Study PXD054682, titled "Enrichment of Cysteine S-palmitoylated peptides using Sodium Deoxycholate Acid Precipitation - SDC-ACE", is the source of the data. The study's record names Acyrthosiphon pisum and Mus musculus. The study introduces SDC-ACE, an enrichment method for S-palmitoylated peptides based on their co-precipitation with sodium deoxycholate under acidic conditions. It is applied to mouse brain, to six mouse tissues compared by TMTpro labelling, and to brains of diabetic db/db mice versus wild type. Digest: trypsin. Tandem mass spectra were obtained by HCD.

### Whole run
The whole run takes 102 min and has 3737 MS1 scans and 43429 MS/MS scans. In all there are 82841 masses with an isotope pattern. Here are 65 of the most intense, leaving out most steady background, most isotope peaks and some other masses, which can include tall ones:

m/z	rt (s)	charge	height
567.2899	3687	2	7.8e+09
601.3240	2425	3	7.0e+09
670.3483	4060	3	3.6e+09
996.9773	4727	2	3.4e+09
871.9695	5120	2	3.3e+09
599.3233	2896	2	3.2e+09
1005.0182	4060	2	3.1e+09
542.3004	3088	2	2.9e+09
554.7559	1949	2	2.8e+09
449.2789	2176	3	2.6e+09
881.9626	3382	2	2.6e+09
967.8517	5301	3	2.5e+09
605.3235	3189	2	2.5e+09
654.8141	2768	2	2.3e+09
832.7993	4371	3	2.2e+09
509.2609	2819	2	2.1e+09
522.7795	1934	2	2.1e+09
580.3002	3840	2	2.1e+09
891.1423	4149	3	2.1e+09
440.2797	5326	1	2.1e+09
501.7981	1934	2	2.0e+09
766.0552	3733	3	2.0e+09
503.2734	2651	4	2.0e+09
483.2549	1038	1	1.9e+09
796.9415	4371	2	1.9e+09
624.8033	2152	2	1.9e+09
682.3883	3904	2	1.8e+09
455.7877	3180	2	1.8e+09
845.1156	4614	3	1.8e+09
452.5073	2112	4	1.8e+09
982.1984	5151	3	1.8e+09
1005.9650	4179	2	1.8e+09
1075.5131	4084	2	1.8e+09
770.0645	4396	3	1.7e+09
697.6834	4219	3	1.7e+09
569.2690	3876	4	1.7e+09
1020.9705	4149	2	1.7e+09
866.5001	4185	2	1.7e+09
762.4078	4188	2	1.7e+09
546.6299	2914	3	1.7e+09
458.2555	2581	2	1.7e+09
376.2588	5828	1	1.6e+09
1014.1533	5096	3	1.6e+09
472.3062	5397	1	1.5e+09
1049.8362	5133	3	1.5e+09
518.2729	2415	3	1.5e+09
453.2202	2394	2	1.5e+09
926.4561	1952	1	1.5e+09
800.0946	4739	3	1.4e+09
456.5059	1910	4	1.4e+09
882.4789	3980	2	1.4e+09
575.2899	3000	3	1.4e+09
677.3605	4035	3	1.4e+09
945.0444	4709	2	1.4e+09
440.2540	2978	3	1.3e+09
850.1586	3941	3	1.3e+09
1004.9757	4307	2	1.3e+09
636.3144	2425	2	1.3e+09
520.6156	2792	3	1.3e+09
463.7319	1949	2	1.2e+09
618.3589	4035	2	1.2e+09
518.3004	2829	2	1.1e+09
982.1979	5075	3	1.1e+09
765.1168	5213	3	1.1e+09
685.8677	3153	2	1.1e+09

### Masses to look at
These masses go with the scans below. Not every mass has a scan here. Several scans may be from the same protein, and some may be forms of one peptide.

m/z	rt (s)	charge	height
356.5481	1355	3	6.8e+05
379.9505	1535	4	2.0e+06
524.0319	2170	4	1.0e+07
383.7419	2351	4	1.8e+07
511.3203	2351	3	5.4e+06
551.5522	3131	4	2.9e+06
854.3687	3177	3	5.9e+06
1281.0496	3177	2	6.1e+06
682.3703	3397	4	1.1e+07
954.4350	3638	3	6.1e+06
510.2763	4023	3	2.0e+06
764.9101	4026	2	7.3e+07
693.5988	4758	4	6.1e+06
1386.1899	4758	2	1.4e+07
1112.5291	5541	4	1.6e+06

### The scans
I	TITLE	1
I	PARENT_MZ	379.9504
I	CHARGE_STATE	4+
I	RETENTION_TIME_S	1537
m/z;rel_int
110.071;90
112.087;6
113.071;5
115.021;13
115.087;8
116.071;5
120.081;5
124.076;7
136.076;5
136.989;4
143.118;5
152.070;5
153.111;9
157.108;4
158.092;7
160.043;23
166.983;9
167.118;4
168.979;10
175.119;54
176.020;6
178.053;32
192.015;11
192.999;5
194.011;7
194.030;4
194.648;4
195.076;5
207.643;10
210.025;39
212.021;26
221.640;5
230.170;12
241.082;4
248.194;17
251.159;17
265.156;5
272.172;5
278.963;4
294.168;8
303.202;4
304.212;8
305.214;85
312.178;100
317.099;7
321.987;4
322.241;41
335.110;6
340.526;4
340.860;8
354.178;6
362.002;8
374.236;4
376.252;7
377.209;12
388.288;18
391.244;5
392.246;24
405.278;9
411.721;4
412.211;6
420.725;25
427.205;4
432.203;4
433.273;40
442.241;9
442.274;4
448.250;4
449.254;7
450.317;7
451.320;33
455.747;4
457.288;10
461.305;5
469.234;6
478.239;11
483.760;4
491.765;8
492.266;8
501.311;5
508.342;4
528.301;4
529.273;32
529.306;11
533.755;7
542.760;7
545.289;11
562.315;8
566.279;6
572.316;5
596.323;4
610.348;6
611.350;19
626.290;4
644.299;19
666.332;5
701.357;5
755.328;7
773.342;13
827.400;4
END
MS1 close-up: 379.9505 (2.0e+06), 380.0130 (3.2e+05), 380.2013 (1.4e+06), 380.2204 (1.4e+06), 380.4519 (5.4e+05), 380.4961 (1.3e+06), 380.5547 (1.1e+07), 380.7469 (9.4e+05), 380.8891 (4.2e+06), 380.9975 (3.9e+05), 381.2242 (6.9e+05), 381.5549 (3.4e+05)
What it could be: {"[+304.2071]-QEDSGLRDHR": "near certain"}
Source protein: Lipid droplet-regulating VLDL assembly factor AUP1 (Aup1, P70295)
Matched peaks: 110.071 = immonium H | 112.087 = immonium R-17 | 157.108 = y1-18 | 158.092 = y1-17 | 175.119 = y1 | 294.168 = y2-18 | 305.214 = cleaved tag | 312.178 = y2 | 377.209 = y6^2 | 405.278 = a1 | 411.721 = y7-18^2 | 412.211 = y7-17^2 | 420.725 = y7^2 | 427.205 = y3 | 433.273 = b1 | 442.241 = internal-GLRD | 469.234 = y8-18^2 | 478.239 = y8^2 | 533.755 = y9-18^2 | 542.760 = y9^2 | 545.289 = b2-17 | 562.315 = b2 | 566.279 = y4-17

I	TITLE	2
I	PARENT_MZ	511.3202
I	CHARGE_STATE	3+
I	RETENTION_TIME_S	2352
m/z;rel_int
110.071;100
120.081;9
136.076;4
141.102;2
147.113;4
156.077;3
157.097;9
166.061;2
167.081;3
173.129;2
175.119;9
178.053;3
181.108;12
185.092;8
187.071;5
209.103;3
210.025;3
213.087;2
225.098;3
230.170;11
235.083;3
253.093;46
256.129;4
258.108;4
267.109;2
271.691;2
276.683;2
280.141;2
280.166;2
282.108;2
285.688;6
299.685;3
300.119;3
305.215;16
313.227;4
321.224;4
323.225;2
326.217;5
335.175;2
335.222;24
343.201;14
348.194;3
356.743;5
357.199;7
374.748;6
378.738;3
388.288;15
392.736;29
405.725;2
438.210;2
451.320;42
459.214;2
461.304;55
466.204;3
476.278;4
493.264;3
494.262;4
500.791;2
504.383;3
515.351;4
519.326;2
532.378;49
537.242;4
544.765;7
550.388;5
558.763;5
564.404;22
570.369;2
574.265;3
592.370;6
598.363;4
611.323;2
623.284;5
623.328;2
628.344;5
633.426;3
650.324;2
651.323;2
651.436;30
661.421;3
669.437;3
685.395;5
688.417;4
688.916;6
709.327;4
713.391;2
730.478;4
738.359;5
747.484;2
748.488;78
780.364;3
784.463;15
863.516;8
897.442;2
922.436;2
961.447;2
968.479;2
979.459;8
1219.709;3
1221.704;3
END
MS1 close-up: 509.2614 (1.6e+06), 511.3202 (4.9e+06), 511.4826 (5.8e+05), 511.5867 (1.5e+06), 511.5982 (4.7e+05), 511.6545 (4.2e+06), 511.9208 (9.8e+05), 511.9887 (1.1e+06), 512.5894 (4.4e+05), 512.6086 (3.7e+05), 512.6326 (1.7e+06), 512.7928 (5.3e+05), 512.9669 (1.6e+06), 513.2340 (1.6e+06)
What it could be: {"VK[+304.2071]HDPSLK[+304.2071]": "near certain"}
Source protein: Neurofascin (Nfasc, Q810U3)
Matched peaks: 110.071 = immonium H | 157.097 = internal-PS-28 | 167.081 = internal-PS-18 | 185.092 = internal-PS | 213.087 = internal-DP | 225.098 = internal-HD-28 | 253.093 = internal-HD | 282.108 = internal-DPS-18 | 300.119 = internal-DPS | 305.215 = cleaved tag | 335.222 = b3^2 | 374.748 = y4^2 | 392.736 = b4^2 | 451.320 = y1 | 500.791 = y6^2 | 504.383 = a2 | 515.351 = b2-17 | 532.378 = b2 | 564.404 = y2 | 570.369 = internal-K[+304.2071]H | 633.426 = y3-18 | 651.436 = y3 | 669.437 = b3 | 685.395 = internal-K[+304.2071]HD | 730.478 = y4-18 | 748.488 = y4 | 784.463 = b4 | 863.516 = y5

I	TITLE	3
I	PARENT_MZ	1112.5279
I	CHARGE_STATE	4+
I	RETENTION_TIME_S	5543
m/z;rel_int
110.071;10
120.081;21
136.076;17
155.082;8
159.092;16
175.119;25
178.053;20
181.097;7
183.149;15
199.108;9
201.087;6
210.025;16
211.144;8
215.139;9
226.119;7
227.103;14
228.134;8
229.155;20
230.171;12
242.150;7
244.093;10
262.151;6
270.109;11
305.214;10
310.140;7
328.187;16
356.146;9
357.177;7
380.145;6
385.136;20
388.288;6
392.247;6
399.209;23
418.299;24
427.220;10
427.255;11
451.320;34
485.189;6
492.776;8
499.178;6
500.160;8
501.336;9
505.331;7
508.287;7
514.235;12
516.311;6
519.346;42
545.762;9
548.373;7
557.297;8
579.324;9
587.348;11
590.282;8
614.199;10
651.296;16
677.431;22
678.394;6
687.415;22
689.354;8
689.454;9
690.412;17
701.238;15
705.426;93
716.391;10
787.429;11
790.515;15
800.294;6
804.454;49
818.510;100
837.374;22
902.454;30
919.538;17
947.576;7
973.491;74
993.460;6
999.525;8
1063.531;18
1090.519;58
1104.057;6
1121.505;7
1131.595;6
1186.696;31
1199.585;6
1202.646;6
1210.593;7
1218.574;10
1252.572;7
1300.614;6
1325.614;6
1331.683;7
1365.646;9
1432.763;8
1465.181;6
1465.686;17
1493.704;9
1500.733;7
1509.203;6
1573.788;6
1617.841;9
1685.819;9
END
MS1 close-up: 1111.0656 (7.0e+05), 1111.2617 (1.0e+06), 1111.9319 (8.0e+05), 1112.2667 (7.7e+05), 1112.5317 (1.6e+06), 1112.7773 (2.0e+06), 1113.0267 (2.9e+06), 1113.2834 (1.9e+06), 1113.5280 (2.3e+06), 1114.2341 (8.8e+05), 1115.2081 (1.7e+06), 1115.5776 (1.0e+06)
What it could be: {"[+304.2071]-LTWIPGDDNNSPITDYVVQ[+0.9840]FEEDQFQPGVWHDHSR": "toss-up", "[+304.2071]-LTWIPGDDNN[+0.9840]SPITDYVVQFEEDQFQPGVWHDHSR": "long shot", "[+304.2071]-LTWIPGDDN[+0.9840]NSPITDYVVQFEEDQFQPGVWHDHSR": "long shot", "[+304.2071]-LTWIPGDDNNSPITDYVVQFEEDQ[+0.9840]FQPGVWHDHSR": "long shot"}
These differ only in where the modification sits.
Source protein: Neurofascin (Nfasc, Q810U3)
Matched peaks, assuming the first: 110.071 = immonium H | 120.081 = immonium F | 136.076 = immonium Y | 155.082 = internal-PG | 159.092 = immonium W | 175.119 = y1 | 183.149 = internal-IP-28 | 211.144 = internal-IP | 215.139 = internal-IT | 226.119 = internal-QP | 244.093 = internal-DQ | 262.151 = y2 | 270.109 = internal-PGD | 305.214 = cleaved tag | 328.187 = internal-VVQ[+0.9840] | 380.145 = internal-TDY | 385.136 = internal-PGDD | 399.209 = y3 | 418.299 = b1 | 427.220 = internal-PITD | 499.178 = internal-PGDDN | 501.336 = b2-18 | 514.235 = y4 | 519.346 = b2 | 545.762 = y9^2 | 590.282 = internal-PITDY | 651.296 = y5 | 677.431 = a3 | 687.415 = b3-18 | 689.354 = internal-PITDYV | 705.426 = b3 | 790.515 = a4 | 818.510 = b4 | 837.374 = y6 | 993.460 = y8 | 1090.519 = y9 | 1121.505 = y18^2 | 1202.646 = b8 | 1218.574 = y10 | 1252.572 = y20^2 | 1365.646 = y11 | 1465.686 = y24^2 | 1493.704 = y12 | 1500.733 = b11-17 | 1509.203 = y25^2

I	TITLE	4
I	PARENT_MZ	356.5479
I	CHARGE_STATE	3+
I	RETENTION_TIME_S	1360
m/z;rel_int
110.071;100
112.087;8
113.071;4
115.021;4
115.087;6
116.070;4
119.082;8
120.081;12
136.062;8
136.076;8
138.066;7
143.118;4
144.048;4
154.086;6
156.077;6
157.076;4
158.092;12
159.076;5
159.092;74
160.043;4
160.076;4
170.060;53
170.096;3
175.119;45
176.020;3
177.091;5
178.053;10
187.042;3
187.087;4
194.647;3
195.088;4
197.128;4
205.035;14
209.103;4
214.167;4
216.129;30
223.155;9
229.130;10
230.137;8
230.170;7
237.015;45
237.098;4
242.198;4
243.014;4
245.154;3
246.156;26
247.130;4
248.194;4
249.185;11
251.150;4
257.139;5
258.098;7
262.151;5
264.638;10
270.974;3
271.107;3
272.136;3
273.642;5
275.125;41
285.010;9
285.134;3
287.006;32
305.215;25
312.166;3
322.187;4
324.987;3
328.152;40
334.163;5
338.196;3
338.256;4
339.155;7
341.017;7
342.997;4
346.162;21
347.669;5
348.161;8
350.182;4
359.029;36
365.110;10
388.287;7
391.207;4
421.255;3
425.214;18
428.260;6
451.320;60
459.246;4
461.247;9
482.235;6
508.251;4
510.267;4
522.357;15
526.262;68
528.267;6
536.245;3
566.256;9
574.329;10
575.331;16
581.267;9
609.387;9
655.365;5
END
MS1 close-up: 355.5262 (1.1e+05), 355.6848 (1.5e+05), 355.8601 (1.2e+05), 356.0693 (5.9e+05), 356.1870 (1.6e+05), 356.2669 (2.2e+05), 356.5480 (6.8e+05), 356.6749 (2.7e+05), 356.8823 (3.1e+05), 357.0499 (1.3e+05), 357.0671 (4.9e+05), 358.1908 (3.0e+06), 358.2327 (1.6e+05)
What it could be: {"HHAISAK[+304.2071]": "very likely"}
Source protein: Calnexin (Canx, P35564)
Matched peaks: 110.071 = immonium H | 138.066 = b2^2 | 247.130 = a2 | 264.638 = b5-18^2 | 273.642 = b5^2 | 275.125 = b2 | 305.215 = cleaved tag | 322.187 = internal-HAI | 328.152 = b3-18 | 346.162 = b3 | 451.320 = y1 | 459.246 = b4 | 522.357 = y2 | 528.267 = b5-18 | 609.387 = y3

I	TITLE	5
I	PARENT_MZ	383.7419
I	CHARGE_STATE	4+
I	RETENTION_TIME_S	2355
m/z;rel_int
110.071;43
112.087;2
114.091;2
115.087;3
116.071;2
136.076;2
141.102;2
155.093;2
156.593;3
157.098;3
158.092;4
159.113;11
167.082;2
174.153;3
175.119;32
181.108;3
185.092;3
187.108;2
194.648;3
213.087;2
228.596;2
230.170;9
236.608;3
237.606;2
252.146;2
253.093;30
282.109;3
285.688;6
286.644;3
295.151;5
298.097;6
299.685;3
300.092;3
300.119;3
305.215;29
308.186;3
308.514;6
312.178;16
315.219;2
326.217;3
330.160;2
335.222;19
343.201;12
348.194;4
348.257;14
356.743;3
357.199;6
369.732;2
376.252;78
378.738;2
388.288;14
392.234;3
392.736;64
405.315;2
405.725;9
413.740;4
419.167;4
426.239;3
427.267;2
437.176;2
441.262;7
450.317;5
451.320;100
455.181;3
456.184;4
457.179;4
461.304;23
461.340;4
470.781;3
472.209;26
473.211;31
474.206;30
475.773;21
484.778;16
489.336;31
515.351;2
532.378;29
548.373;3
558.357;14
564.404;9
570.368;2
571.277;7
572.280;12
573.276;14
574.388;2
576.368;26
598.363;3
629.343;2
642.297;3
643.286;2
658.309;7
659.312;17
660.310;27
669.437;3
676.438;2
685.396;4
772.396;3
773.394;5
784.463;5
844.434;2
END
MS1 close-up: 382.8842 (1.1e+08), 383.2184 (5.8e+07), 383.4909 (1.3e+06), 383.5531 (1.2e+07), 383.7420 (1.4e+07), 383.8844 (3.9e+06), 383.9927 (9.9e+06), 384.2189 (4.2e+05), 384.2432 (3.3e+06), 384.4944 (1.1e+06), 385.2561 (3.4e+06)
The same neutral mass as scan 2, in a different charge state and at about the same time. Shared peaks include that scan's b2, b3, b3^2, b4, b4^2, y1 and y2.
What it could be: {"VK[+304.2071]HDPSLK[+304.2071]": "near certain"}
Source protein: Neurofascin (Nfasc, Q810U3)
Matched peaks: 110.071 = immonium H | 282.109 = internal-DPS-18 | 300.119 = internal-DPS | 305.215 = cleaved tag | 335.222 = b3^2 | 392.736 = b4^2 | 437.176 = internal-HDPS | 441.262 = b5^2 | 451.320 = y1 | 475.773 = b6-18^2 | 484.778 = b6^2 | 515.351 = b2-17 | 532.378 = b2 | 564.404 = y2 | 669.437 = b3 | 685.396 = internal-K[+304.2071]HD | 784.463 = b4

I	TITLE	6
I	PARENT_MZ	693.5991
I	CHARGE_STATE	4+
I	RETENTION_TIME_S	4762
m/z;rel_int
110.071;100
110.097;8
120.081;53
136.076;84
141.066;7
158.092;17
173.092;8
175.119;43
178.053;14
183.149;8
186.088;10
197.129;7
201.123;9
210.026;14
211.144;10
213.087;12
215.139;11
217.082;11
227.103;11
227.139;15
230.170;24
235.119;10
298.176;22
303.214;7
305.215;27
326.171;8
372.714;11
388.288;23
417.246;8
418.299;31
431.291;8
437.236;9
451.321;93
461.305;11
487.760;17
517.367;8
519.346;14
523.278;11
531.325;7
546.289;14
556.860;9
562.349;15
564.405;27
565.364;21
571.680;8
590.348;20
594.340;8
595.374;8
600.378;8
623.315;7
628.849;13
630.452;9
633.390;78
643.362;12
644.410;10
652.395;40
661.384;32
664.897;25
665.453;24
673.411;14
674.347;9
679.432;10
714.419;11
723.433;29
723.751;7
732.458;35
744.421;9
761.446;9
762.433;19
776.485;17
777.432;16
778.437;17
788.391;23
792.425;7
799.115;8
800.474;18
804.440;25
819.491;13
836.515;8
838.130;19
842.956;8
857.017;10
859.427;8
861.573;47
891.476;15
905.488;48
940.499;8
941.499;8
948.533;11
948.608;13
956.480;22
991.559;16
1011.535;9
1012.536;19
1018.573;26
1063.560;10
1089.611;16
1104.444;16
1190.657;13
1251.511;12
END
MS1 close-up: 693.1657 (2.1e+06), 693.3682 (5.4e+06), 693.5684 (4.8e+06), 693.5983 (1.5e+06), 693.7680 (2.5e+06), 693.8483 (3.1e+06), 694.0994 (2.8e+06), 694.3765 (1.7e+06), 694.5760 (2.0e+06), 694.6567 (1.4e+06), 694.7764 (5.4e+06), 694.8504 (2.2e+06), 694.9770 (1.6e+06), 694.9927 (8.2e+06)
What it could be: {"[+304.2071]-ITNVSEEDSGEYFC[+57.0215]LASNK[+304.2071]": "near certain"}
Source protein: Neurofascin (Nfasc, Q810U3)
Matched peaks: 120.081 = immonium F | 136.076 = immonium Y | 305.215 = cleaved tag | 418.299 = b1 | 451.321 = y1 | 519.346 = b2 | 565.364 = y2 | 633.390 = b3 | 652.395 = y3 | 723.433 = y4 | 732.458 = b4 | 819.491 = b5 | 836.515 = y5 | 948.533 = b6

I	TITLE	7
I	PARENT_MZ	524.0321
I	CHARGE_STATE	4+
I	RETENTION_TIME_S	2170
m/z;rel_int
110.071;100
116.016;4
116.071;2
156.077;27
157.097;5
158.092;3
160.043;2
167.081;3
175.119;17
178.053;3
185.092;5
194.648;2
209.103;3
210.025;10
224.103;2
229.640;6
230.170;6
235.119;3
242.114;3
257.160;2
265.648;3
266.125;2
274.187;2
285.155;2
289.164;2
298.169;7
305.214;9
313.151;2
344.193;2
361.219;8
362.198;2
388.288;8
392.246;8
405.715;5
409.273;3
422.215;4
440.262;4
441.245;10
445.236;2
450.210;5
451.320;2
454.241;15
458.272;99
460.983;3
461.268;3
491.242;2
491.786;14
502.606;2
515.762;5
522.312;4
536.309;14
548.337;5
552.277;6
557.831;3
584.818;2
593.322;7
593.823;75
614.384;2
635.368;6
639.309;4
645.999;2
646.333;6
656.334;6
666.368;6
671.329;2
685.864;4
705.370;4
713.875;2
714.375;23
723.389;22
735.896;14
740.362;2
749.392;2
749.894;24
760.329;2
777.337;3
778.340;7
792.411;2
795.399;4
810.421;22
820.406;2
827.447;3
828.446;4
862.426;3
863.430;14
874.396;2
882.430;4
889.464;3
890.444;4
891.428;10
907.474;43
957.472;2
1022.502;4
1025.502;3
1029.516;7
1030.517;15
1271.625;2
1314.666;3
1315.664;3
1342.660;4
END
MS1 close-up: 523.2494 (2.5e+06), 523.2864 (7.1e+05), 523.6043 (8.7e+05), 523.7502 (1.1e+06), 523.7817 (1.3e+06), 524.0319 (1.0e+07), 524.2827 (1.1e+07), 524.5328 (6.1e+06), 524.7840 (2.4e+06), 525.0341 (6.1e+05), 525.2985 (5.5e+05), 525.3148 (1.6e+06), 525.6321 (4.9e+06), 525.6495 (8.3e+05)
What it could be: {"[+304.2071]-SC[+57.0215]SK[+304.2071]DPSGAHPSVR": "near certain"}
Source protein: KH domain-containing, RNA-binding, signal transduction-associated protein 1 (Khdrbs1, Q60749)
Matched peaks: 110.071 = immonium H | 157.097 = internal-PS-28 | 158.092 = y1-17 | 167.081 = internal-PS-18 | 175.119 = y1 | 185.092 = internal-PS | 209.103 = internal-AH | 224.103 = internal-PSG-18 | 229.640 = y4^2 | 235.119 = internal-HP | 242.114 = internal-PSG | 257.160 = y2-17 | 266.125 = internal-GAH | 274.187 = y2 | 289.164 = y5-18^2 | 298.169 = y5^2 | 305.214 = cleaved tag | 313.151 = internal-PSGA | 344.193 = y3-17 | 361.219 = y3 | 362.198 = y7^2 | 392.246 = b1 | 405.715 = y8^2 | 440.262 = y4-18 | 441.245 = y4-17 | 445.236 = y9-18^2 | 450.210 = internal-PSGAH | 454.241 = y9^2 | 458.272 = y4 | 536.309 = b4^2 | 548.337 = internal-K[+304.2071]D | 552.277 = b2 | 584.818 = b5-18^2 | 593.823 = b5^2 | 635.368 = internal-SK[+304.2071]D | 639.309 = b3 | 666.368 = y6 | 685.864 = b7^2 | 714.375 = b8^2 | 723.389 = y7 | 749.894 = b9^2 | 792.411 = y8-18 | 795.399 = internal-C[+57.0215]SK[+304.2071]D | 810.421 = y8 | 889.464 = y9-18 | 890.444 = y9-17 | 907.474 = y9 | 1022.502 = y10

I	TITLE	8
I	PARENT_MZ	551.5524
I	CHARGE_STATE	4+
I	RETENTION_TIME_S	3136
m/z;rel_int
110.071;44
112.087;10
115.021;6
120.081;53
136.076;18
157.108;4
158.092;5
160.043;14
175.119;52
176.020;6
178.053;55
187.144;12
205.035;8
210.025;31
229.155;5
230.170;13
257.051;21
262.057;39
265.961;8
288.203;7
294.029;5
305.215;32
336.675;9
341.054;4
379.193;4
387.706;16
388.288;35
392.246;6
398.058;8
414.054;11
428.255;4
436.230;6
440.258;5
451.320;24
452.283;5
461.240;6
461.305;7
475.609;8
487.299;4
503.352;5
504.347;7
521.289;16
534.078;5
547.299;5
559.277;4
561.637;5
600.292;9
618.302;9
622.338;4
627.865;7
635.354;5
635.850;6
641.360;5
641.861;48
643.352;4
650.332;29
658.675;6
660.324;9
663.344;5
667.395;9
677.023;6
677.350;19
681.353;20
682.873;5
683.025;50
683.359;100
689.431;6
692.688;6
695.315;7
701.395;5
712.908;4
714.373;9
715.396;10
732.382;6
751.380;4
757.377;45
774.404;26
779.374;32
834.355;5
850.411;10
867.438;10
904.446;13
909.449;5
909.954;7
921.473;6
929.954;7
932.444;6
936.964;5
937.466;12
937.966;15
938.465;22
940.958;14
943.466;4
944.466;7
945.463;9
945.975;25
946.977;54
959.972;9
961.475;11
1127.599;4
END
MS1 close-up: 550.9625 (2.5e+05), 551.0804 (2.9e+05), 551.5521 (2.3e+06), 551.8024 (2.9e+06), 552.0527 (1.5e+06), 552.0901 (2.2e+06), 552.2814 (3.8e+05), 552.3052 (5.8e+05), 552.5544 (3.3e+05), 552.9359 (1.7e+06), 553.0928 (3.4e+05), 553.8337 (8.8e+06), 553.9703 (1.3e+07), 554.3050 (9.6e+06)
What it could be: {"[+304.2071]-SEEEAK[+304.2071]FPTMNRR": "near certain"}
Source protein: Protein kinase C delta type (Prkcd, P28867)
Matched peaks: 112.087 = immonium R-17 | 120.081 = immonium F | 157.108 = y1-18 | 158.092 = y1-17 | 175.119 = y1 | 305.215 = cleaved tag | 379.193 = y6-17^2 | 387.706 = y6^2 | 392.246 = b1 | 461.240 = y7^2 | 475.609 = y9^3 | 521.289 = b2 | 547.299 = parent-17^4 | 559.277 = y4-17 | 561.637 = y11^3 | 600.292 = internal-PTMNR | 622.338 = a3 | 641.861 = b6^2 | 650.332 = b3 | 660.324 = y5-17 | 677.023 = b12^3 | 677.350 = y5 | 712.908 = y9^2 | 715.396 = b7^2 | 751.380 = a4 | 757.377 = y6-17 | 774.404 = y6 | 779.374 = b4 | 850.411 = b5 | 904.446 = y7-17 | 921.473 = y7

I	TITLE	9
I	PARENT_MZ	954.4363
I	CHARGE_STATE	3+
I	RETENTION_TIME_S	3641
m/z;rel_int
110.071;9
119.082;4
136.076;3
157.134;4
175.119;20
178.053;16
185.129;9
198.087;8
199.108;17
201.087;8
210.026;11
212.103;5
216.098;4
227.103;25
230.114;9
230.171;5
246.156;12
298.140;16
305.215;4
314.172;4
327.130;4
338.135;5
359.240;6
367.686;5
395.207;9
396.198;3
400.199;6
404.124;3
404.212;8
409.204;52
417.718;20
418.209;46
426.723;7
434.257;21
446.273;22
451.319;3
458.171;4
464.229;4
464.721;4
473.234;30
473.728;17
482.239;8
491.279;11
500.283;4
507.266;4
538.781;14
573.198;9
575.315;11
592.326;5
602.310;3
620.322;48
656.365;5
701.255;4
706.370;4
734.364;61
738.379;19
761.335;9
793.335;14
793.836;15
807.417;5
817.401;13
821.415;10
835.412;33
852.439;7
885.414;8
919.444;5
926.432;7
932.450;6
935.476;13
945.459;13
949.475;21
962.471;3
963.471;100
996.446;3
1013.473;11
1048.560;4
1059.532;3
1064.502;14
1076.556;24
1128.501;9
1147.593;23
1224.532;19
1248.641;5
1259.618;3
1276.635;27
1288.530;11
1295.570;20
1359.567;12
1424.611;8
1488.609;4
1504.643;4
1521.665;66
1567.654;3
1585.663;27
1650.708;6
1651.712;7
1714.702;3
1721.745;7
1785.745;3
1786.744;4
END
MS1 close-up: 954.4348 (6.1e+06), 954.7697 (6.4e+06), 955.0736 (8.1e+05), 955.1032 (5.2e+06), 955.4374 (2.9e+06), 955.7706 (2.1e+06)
What it could be: {"[+304.2071]-EGENTQIAEPEAC[+57.0215]DQM[+15.9949]YESLAR": "near certain"}
Source protein: Ubiquinol-cytochrome c reductase complex assembly factor 2 (Uqcc2, Q9CQY6)
Matched peaks: 136.076 = immonium Y | 157.134 = internal-IA-28 | 175.119 = y1 | 185.129 = internal-IA | 198.087 = internal-NT-18 | 199.108 = internal-EP-28 | 201.087 = internal-AE | 212.103 = internal-TQ-18 | 216.098 = internal-NT | 227.103 = internal-EP | 230.114 = internal-TQ | 246.156 = y2 | 298.140 = internal-AEP | 305.215 = cleaved tag | 314.172 = internal-IAE | 359.240 = y3 | 404.124 = internal-C[+57.0215]DQ | 434.257 = b1 | 446.273 = y4 | 458.171 = internal-PEAC[+57.0215] | 491.279 = b2 | 573.198 = internal-PEAC[+57.0215]D | 575.315 = y5 | 592.326 = a3 | 602.310 = b3-18 | 620.322 = b3 | 701.255 = internal-PEAC[+57.0215]DQ | 706.370 = a4 | 734.364 = b4 | 738.379 = y6 | 761.335 = y13-64^2 | 793.335 = y13^2 | 793.836 = y13^2+i | 807.417 = a5 | 817.401 = b5-18 | 821.415 = y7-64 | 835.412 = b5 | 885.414 = y7 | 935.476 = a6 | 945.459 = b6-18 | 949.475 = y8-64 | 963.471 = b6 | 996.446 = y8-17 | 1013.473 = y8 | 1048.560 = a7 | 1059.532 = b7-17 | 1064.502 = y9-64 | 1076.556 = b7 | 1128.501 = y9 | 1147.593 = b8 | 1224.532 = y10-64 | 1248.641 = a9 | 1259.618 = b9-17 | 1276.635 = b9 | 1288.530 = y10 | 1295.570 = y11-64 | 1359.567 = y11 | 1424.611 = y12-64 | 1488.609 = y12 | 1521.665 = y13-64 | 1567.654 = y13-18 | 1585.663 = y13 | 1650.708 = y14-64 | 1651.712 = y14-64+i | 1714.702 = y14 | 1721.745 = y15-64 | 1785.745 = y15 | 1786.744 = y15+i

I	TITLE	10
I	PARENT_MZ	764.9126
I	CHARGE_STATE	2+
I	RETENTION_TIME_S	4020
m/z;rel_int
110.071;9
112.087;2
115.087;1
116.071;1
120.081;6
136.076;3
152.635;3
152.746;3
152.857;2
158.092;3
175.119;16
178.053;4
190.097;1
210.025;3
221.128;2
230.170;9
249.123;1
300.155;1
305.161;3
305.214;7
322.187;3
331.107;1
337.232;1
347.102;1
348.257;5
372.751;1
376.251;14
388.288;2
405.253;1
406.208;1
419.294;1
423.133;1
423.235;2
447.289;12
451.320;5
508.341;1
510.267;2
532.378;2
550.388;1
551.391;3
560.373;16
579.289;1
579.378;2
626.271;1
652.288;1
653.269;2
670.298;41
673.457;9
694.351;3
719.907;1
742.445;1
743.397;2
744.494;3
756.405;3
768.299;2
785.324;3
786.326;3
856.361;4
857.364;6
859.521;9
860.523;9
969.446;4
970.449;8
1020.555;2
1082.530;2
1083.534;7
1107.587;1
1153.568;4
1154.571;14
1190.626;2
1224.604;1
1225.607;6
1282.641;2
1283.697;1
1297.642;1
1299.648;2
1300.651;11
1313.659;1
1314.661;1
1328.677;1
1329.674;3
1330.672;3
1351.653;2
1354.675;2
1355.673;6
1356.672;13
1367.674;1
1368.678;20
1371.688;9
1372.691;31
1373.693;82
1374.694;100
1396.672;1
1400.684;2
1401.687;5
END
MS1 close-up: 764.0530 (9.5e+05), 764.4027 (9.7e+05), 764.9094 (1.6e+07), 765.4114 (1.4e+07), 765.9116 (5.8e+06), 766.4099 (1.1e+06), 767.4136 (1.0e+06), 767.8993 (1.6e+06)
What it could be: {"[+304.2071]-AAIIADC[+57.0215]STFR": "near certain"}
Source protein: Eukaryotic translation initiation factor 4 gamma 3 (Eif4g3, Q80XI3)
Matched peaks: 112.087 = immonium R-17 | 120.081 = immonium F | 158.092 = y1-17 | 175.119 = y1 | 300.155 = internal-IAD | 305.161 = y2-17 | 305.214 = cleaved tag | 322.187 = y2 | 347.102 = internal-ADC[+57.0215] | 348.257 = a1 | 376.251 = b1 | 406.208 = y3-17 | 419.294 = a2 | 423.235 = y3 | 447.289 = b2 | 510.267 = y4 | 532.378 = a3 | 560.373 = b3 | 652.288 = y5-18 | 653.269 = y5-17 | 670.298 = y5 | 673.457 = b4 | 744.494 = b5 | 768.299 = y6-17 | 785.324 = y6 | 856.361 = y7 | 859.521 = b6 | 860.523 = b6+i | 969.446 = y8 | 1082.530 = y9 | 1153.568 = y10

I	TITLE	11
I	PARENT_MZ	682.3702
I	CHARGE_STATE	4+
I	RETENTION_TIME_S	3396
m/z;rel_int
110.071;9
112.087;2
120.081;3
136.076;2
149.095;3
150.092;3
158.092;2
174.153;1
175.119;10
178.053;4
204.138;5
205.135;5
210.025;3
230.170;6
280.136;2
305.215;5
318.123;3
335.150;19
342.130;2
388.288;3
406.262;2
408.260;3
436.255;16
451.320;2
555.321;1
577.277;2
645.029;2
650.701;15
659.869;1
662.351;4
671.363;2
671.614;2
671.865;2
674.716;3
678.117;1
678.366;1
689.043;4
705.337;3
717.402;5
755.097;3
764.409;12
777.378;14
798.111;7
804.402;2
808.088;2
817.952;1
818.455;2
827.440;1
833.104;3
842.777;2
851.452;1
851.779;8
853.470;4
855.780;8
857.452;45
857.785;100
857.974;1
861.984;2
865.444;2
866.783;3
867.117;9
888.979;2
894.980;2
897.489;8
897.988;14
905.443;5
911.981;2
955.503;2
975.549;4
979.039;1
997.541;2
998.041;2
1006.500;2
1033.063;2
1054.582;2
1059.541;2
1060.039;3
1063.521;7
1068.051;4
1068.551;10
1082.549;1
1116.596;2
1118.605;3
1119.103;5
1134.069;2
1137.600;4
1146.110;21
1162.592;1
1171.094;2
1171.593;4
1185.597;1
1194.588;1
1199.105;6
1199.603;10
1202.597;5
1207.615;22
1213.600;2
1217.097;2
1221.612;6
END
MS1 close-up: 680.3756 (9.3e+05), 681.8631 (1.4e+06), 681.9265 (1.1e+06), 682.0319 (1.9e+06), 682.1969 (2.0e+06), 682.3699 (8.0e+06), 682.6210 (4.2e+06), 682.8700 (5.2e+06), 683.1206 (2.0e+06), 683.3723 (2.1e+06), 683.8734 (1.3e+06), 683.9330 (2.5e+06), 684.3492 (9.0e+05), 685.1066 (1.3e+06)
What it could be: {"[+304.2071]-MPEDQVAK[+304.2071]RGTTVQLEC[+57.0215]R": "near certain"}
Source protein: Neurofascin (Nfasc, Q810U3)
Matched peaks: 112.087 = immonium R-17 | 158.092 = y1-17 | 175.119 = y1 | 280.136 = y4-18^2 | 305.215 = cleaved tag | 318.123 = y2-17 | 335.150 = y2 | 342.130 = internal-PED | 408.260 = a1 | 436.255 = b1 | 555.321 = b9^3 | 577.277 = y4 | 650.701 = y14^3 | 662.351 = b3 | 674.716 = b13^3 | 678.117 = parent-17^4 | 678.366 = parent-17^4+i | 689.043 = y15^3 | 705.337 = y5 | 717.402 = b14^3 | 755.097 = b15^3 | 764.409 = y17^3 | 777.378 = b4 | 798.111 = b16^3 | 804.402 = y6 | 817.952 = y11-17^2 | 818.455 = y11-17^2+i | 851.452 = b17^3 | 853.470 = y12-17^2 | 861.984 = y12^2 | 905.443 = b5 | 975.549 = y14^2 | 1006.500 = y8 | 1033.063 = y15^2 | 1063.521 = y9 | 1137.600 = y17-17^2 | 1146.110 = y17^2 | 1202.597 = y10-17

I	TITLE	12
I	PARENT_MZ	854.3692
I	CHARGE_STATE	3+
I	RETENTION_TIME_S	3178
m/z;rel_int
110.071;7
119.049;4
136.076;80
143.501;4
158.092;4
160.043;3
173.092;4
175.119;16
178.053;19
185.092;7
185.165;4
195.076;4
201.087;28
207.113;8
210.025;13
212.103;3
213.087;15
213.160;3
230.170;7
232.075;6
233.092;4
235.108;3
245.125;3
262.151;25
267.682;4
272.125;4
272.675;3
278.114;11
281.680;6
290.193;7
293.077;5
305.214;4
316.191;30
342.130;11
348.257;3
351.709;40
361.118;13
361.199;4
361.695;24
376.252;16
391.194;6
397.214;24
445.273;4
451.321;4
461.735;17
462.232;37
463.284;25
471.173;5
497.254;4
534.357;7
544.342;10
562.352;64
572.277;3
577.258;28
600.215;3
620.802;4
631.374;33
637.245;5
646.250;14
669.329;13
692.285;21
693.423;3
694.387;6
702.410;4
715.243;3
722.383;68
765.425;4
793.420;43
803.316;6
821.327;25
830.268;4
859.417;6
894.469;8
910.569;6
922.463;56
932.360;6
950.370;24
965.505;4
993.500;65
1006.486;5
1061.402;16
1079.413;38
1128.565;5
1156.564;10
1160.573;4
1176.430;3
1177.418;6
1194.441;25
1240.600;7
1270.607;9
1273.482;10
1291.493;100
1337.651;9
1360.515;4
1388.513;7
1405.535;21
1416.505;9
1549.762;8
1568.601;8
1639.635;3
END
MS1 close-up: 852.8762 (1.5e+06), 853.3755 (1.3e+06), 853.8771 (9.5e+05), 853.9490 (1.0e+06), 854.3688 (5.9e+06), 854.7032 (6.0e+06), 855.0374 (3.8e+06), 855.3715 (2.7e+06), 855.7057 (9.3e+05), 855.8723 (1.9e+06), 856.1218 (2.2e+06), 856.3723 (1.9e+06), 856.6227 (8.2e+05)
What it could be: {"[+304.2071]-ASVC[+57.0215]AEAYNPDEEEDDAESR": "near certain"}
Source protein: cAMP-dependent protein kinase type II-beta regulatory subunit (Prkar2b, P31324)
Matched peaks: 136.076 = immonium Y | 158.092 = y1-17 | 173.092 = internal-AE-28 | 175.119 = y1 | 185.092 = internal-PD-28 | 201.087 = internal-AE | 207.113 = internal-AY-28 | 212.103 = internal-NP | 213.087 = internal-PD | 232.075 = internal-C[+57.0215]A | 235.108 = internal-AY | 245.125 = y2-17 | 262.151 = y2 | 272.125 = internal-AEA | 278.114 = internal-YN | 305.214 = cleaved tag | 342.130 = internal-PDE | 348.257 = a1 | 361.118 = internal-C[+57.0215]AE | 376.252 = b1 | 391.194 = y3 | 445.273 = b2-18 | 462.232 = y4 | 463.284 = b2 | 471.173 = internal-PDEE | 534.357 = a3 | 544.342 = b3-18 | 562.352 = b3 | 577.258 = y5 | 600.215 = internal-PDEEE | 637.245 = y11-18^2 | 646.250 = y11^2 | 692.285 = y6 | 694.387 = a4 | 715.243 = internal-PDEEED | 722.383 = b4 | 765.425 = a5 | 793.420 = b5 | 803.316 = y7-18 | 821.327 = y7 | 894.469 = a6 | 922.463 = b6 | 932.360 = y8-18 | 950.370 = y8 | 965.505 = a7 | 993.500 = b7 | 1061.402 = y9-18 | 1079.413 = y9 | 1128.565 = a8 | 1156.564 = b8 | 1176.430 = y10-18 | 1177.418 = y10-17 | 1194.441 = y10 | 1270.607 = b9 | 1273.482 = y11-18 | 1291.493 = y11 | 1388.513 = y12-17 | 1405.535 = y12 | 1568.601 = y13 | 1639.635 = y14

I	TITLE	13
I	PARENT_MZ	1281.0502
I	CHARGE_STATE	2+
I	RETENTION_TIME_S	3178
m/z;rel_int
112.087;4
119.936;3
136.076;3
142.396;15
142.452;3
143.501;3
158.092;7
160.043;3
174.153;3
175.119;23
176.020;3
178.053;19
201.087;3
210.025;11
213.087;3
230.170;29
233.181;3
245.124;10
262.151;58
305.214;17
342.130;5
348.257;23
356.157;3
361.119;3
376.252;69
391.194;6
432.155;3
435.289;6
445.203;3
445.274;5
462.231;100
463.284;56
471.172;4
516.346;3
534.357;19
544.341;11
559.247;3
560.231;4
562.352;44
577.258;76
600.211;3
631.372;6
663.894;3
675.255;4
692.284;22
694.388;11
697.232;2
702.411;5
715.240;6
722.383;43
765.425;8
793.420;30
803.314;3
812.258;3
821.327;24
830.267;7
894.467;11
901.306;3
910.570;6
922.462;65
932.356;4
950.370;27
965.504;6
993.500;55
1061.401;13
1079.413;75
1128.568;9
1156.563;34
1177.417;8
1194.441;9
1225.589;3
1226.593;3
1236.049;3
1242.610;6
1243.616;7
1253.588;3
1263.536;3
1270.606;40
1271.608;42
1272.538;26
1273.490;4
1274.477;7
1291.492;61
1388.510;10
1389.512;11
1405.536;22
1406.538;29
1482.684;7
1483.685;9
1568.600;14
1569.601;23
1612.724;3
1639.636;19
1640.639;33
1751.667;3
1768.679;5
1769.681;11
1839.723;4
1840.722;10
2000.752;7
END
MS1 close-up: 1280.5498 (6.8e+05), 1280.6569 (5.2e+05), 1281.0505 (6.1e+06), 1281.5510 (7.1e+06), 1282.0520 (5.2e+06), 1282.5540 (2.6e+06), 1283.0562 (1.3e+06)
The same neutral mass as scan 12, in a different charge state and at about the same time. Recurring here: that scan's y7, y8, y9, y10, y11, y12, y13 and y14.
What it could be: {"[+304.2071]-ASVC[+57.0215]AEAYNPDEEEDDAESR": "near certain"}
Source protein: cAMP-dependent protein kinase type II-beta regulatory subunit (Prkar2b, P31324)
Matched peaks: 112.087 = immonium R-17 | 136.076 = immonium Y | 158.092 = y1-17 | 175.119 = y1 | 201.087 = internal-AE | 213.087 = internal-PD | 245.124 = y2-17 | 262.151 = y2 | 305.214 = cleaved tag | 342.130 = internal-PDE | 348.257 = a1 | 361.119 = internal-C[+57.0215]AE | 376.252 = b1 | 391.194 = y3 | 432.155 = internal-C[+57.0215]AEA | 435.289 = a2 | 445.203 = y4-17 | 445.274 = b2-18 | 462.231 = y4 | 463.284 = b2 | 471.172 = internal-PDEE | 534.357 = a3 | 544.341 = b3-18 | 559.247 = y5-18 | 560.231 = y5-17 | 562.352 = b3 | 577.258 = y5 | 600.211 = internal-PDEEE | 675.255 = y6-17 | 692.284 = y6 | 694.388 = a4 | 715.240 = internal-PDEEED | 722.383 = b4 | 765.425 = a5 | 793.420 = b5 | 803.314 = y7-18 | 821.327 = y7 | 894.467 = a6 | 922.462 = b6 | 932.356 = y8-18 | 950.370 = y8 | 965.504 = a7 | 993.500 = b7 | 1061.401 = y9-18 | 1079.413 = y9 | 1128.568 = a8 | 1156.563 = b8 | 1177.417 = y10-17 | 1194.441 = y10 | 1242.610 = a9 | 1243.616 = a9+i | 1253.588 = b9-17 | 1270.606 = b9 | 1271.608 = b9+i | 1272.538 = parent-17^2 | 1273.490 = y11-18 | 1274.477 = y11-17 | 1291.492 = y11 | 1388.510 = y12-17 | 1389.512 = y12-17+i | 1405.536 = y12 | 1406.538 = y12+i | 1482.684 = b11 | 1483.685 = b11+i | 1568.600 = y13 | 1569.601 = y13+i | 1639.636 = y14 | 1640.639 = y14+i | 1751.667 = y15-17 | 1768.679 = y15 | 1839.723 = y16

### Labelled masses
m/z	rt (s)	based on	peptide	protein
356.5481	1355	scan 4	HHAISAK[+304.2071]	Canx
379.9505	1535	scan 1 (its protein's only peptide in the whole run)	[+304.2071]-QEDSGLRDHR	Aup1 (rests on one peptide)
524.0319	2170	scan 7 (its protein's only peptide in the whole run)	[+304.2071]-SC[+57.0215]SK[+304.2071]DPSGAHPSVR	Khdrbs1 (rests on one peptide)
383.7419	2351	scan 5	VK[+304.2071]HDPSLK[+304.2071]	Nfasc
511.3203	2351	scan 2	VK[+304.2071]HDPSLK[+304.2071]	Nfasc
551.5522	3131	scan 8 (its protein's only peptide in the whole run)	[+304.2071]-SEEEAK[+304.2071]FPTMNRR	Prkcd (rests on one peptide)
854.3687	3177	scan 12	[+304.2071]-ASVC[+57.0215]AEAYNPDEEEDDAESR	Prkar2b
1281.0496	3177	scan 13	[+304.2071]-ASVC[+57.0215]AEAYNPDEEEDDAESR	Prkar2b
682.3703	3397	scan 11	[+304.2071]-MPEDQVAK[+304.2071]RGTTVQLEC[+57.0215]R	Nfasc
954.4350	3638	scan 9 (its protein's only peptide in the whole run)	[+304.2071]-EGENTQIAEPEAC[+57.0215]DQM[+15.9949]YESLAR	Uqcc2 (rests on one peptide)
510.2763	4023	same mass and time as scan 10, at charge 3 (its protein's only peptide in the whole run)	[+304.2071]-AAIIADC[+57.0215]STFR	Eif4g3 (rests on one peptide)
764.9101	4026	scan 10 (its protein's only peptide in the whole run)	[+304.2071]-AAIIADC[+57.0215]STFR	Eif4g3 (rests on one peptide)
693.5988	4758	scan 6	[+304.2071]-ITNVSEEDSGEYFC[+57.0215]LASNK[+304.2071]	Nfasc
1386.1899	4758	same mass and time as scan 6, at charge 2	[+304.2071]-ITNVSEEDSGEYFC[+57.0215]LASNK[+304.2071]	Nfasc
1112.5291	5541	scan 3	[+304.2071]-LTWIPGDDNNSPITDYVVQ[+0.9840]FEEDQFQPGVWHDHSR (site uncertain)	Nfasc

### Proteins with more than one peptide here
- Scans 2, 3, 5, 6 and 11: 4 peptides of Neurofascin (Nfasc, Q810U3). These scans cover residues 303-321, 527-552 and 646-680 of its 1240 residues.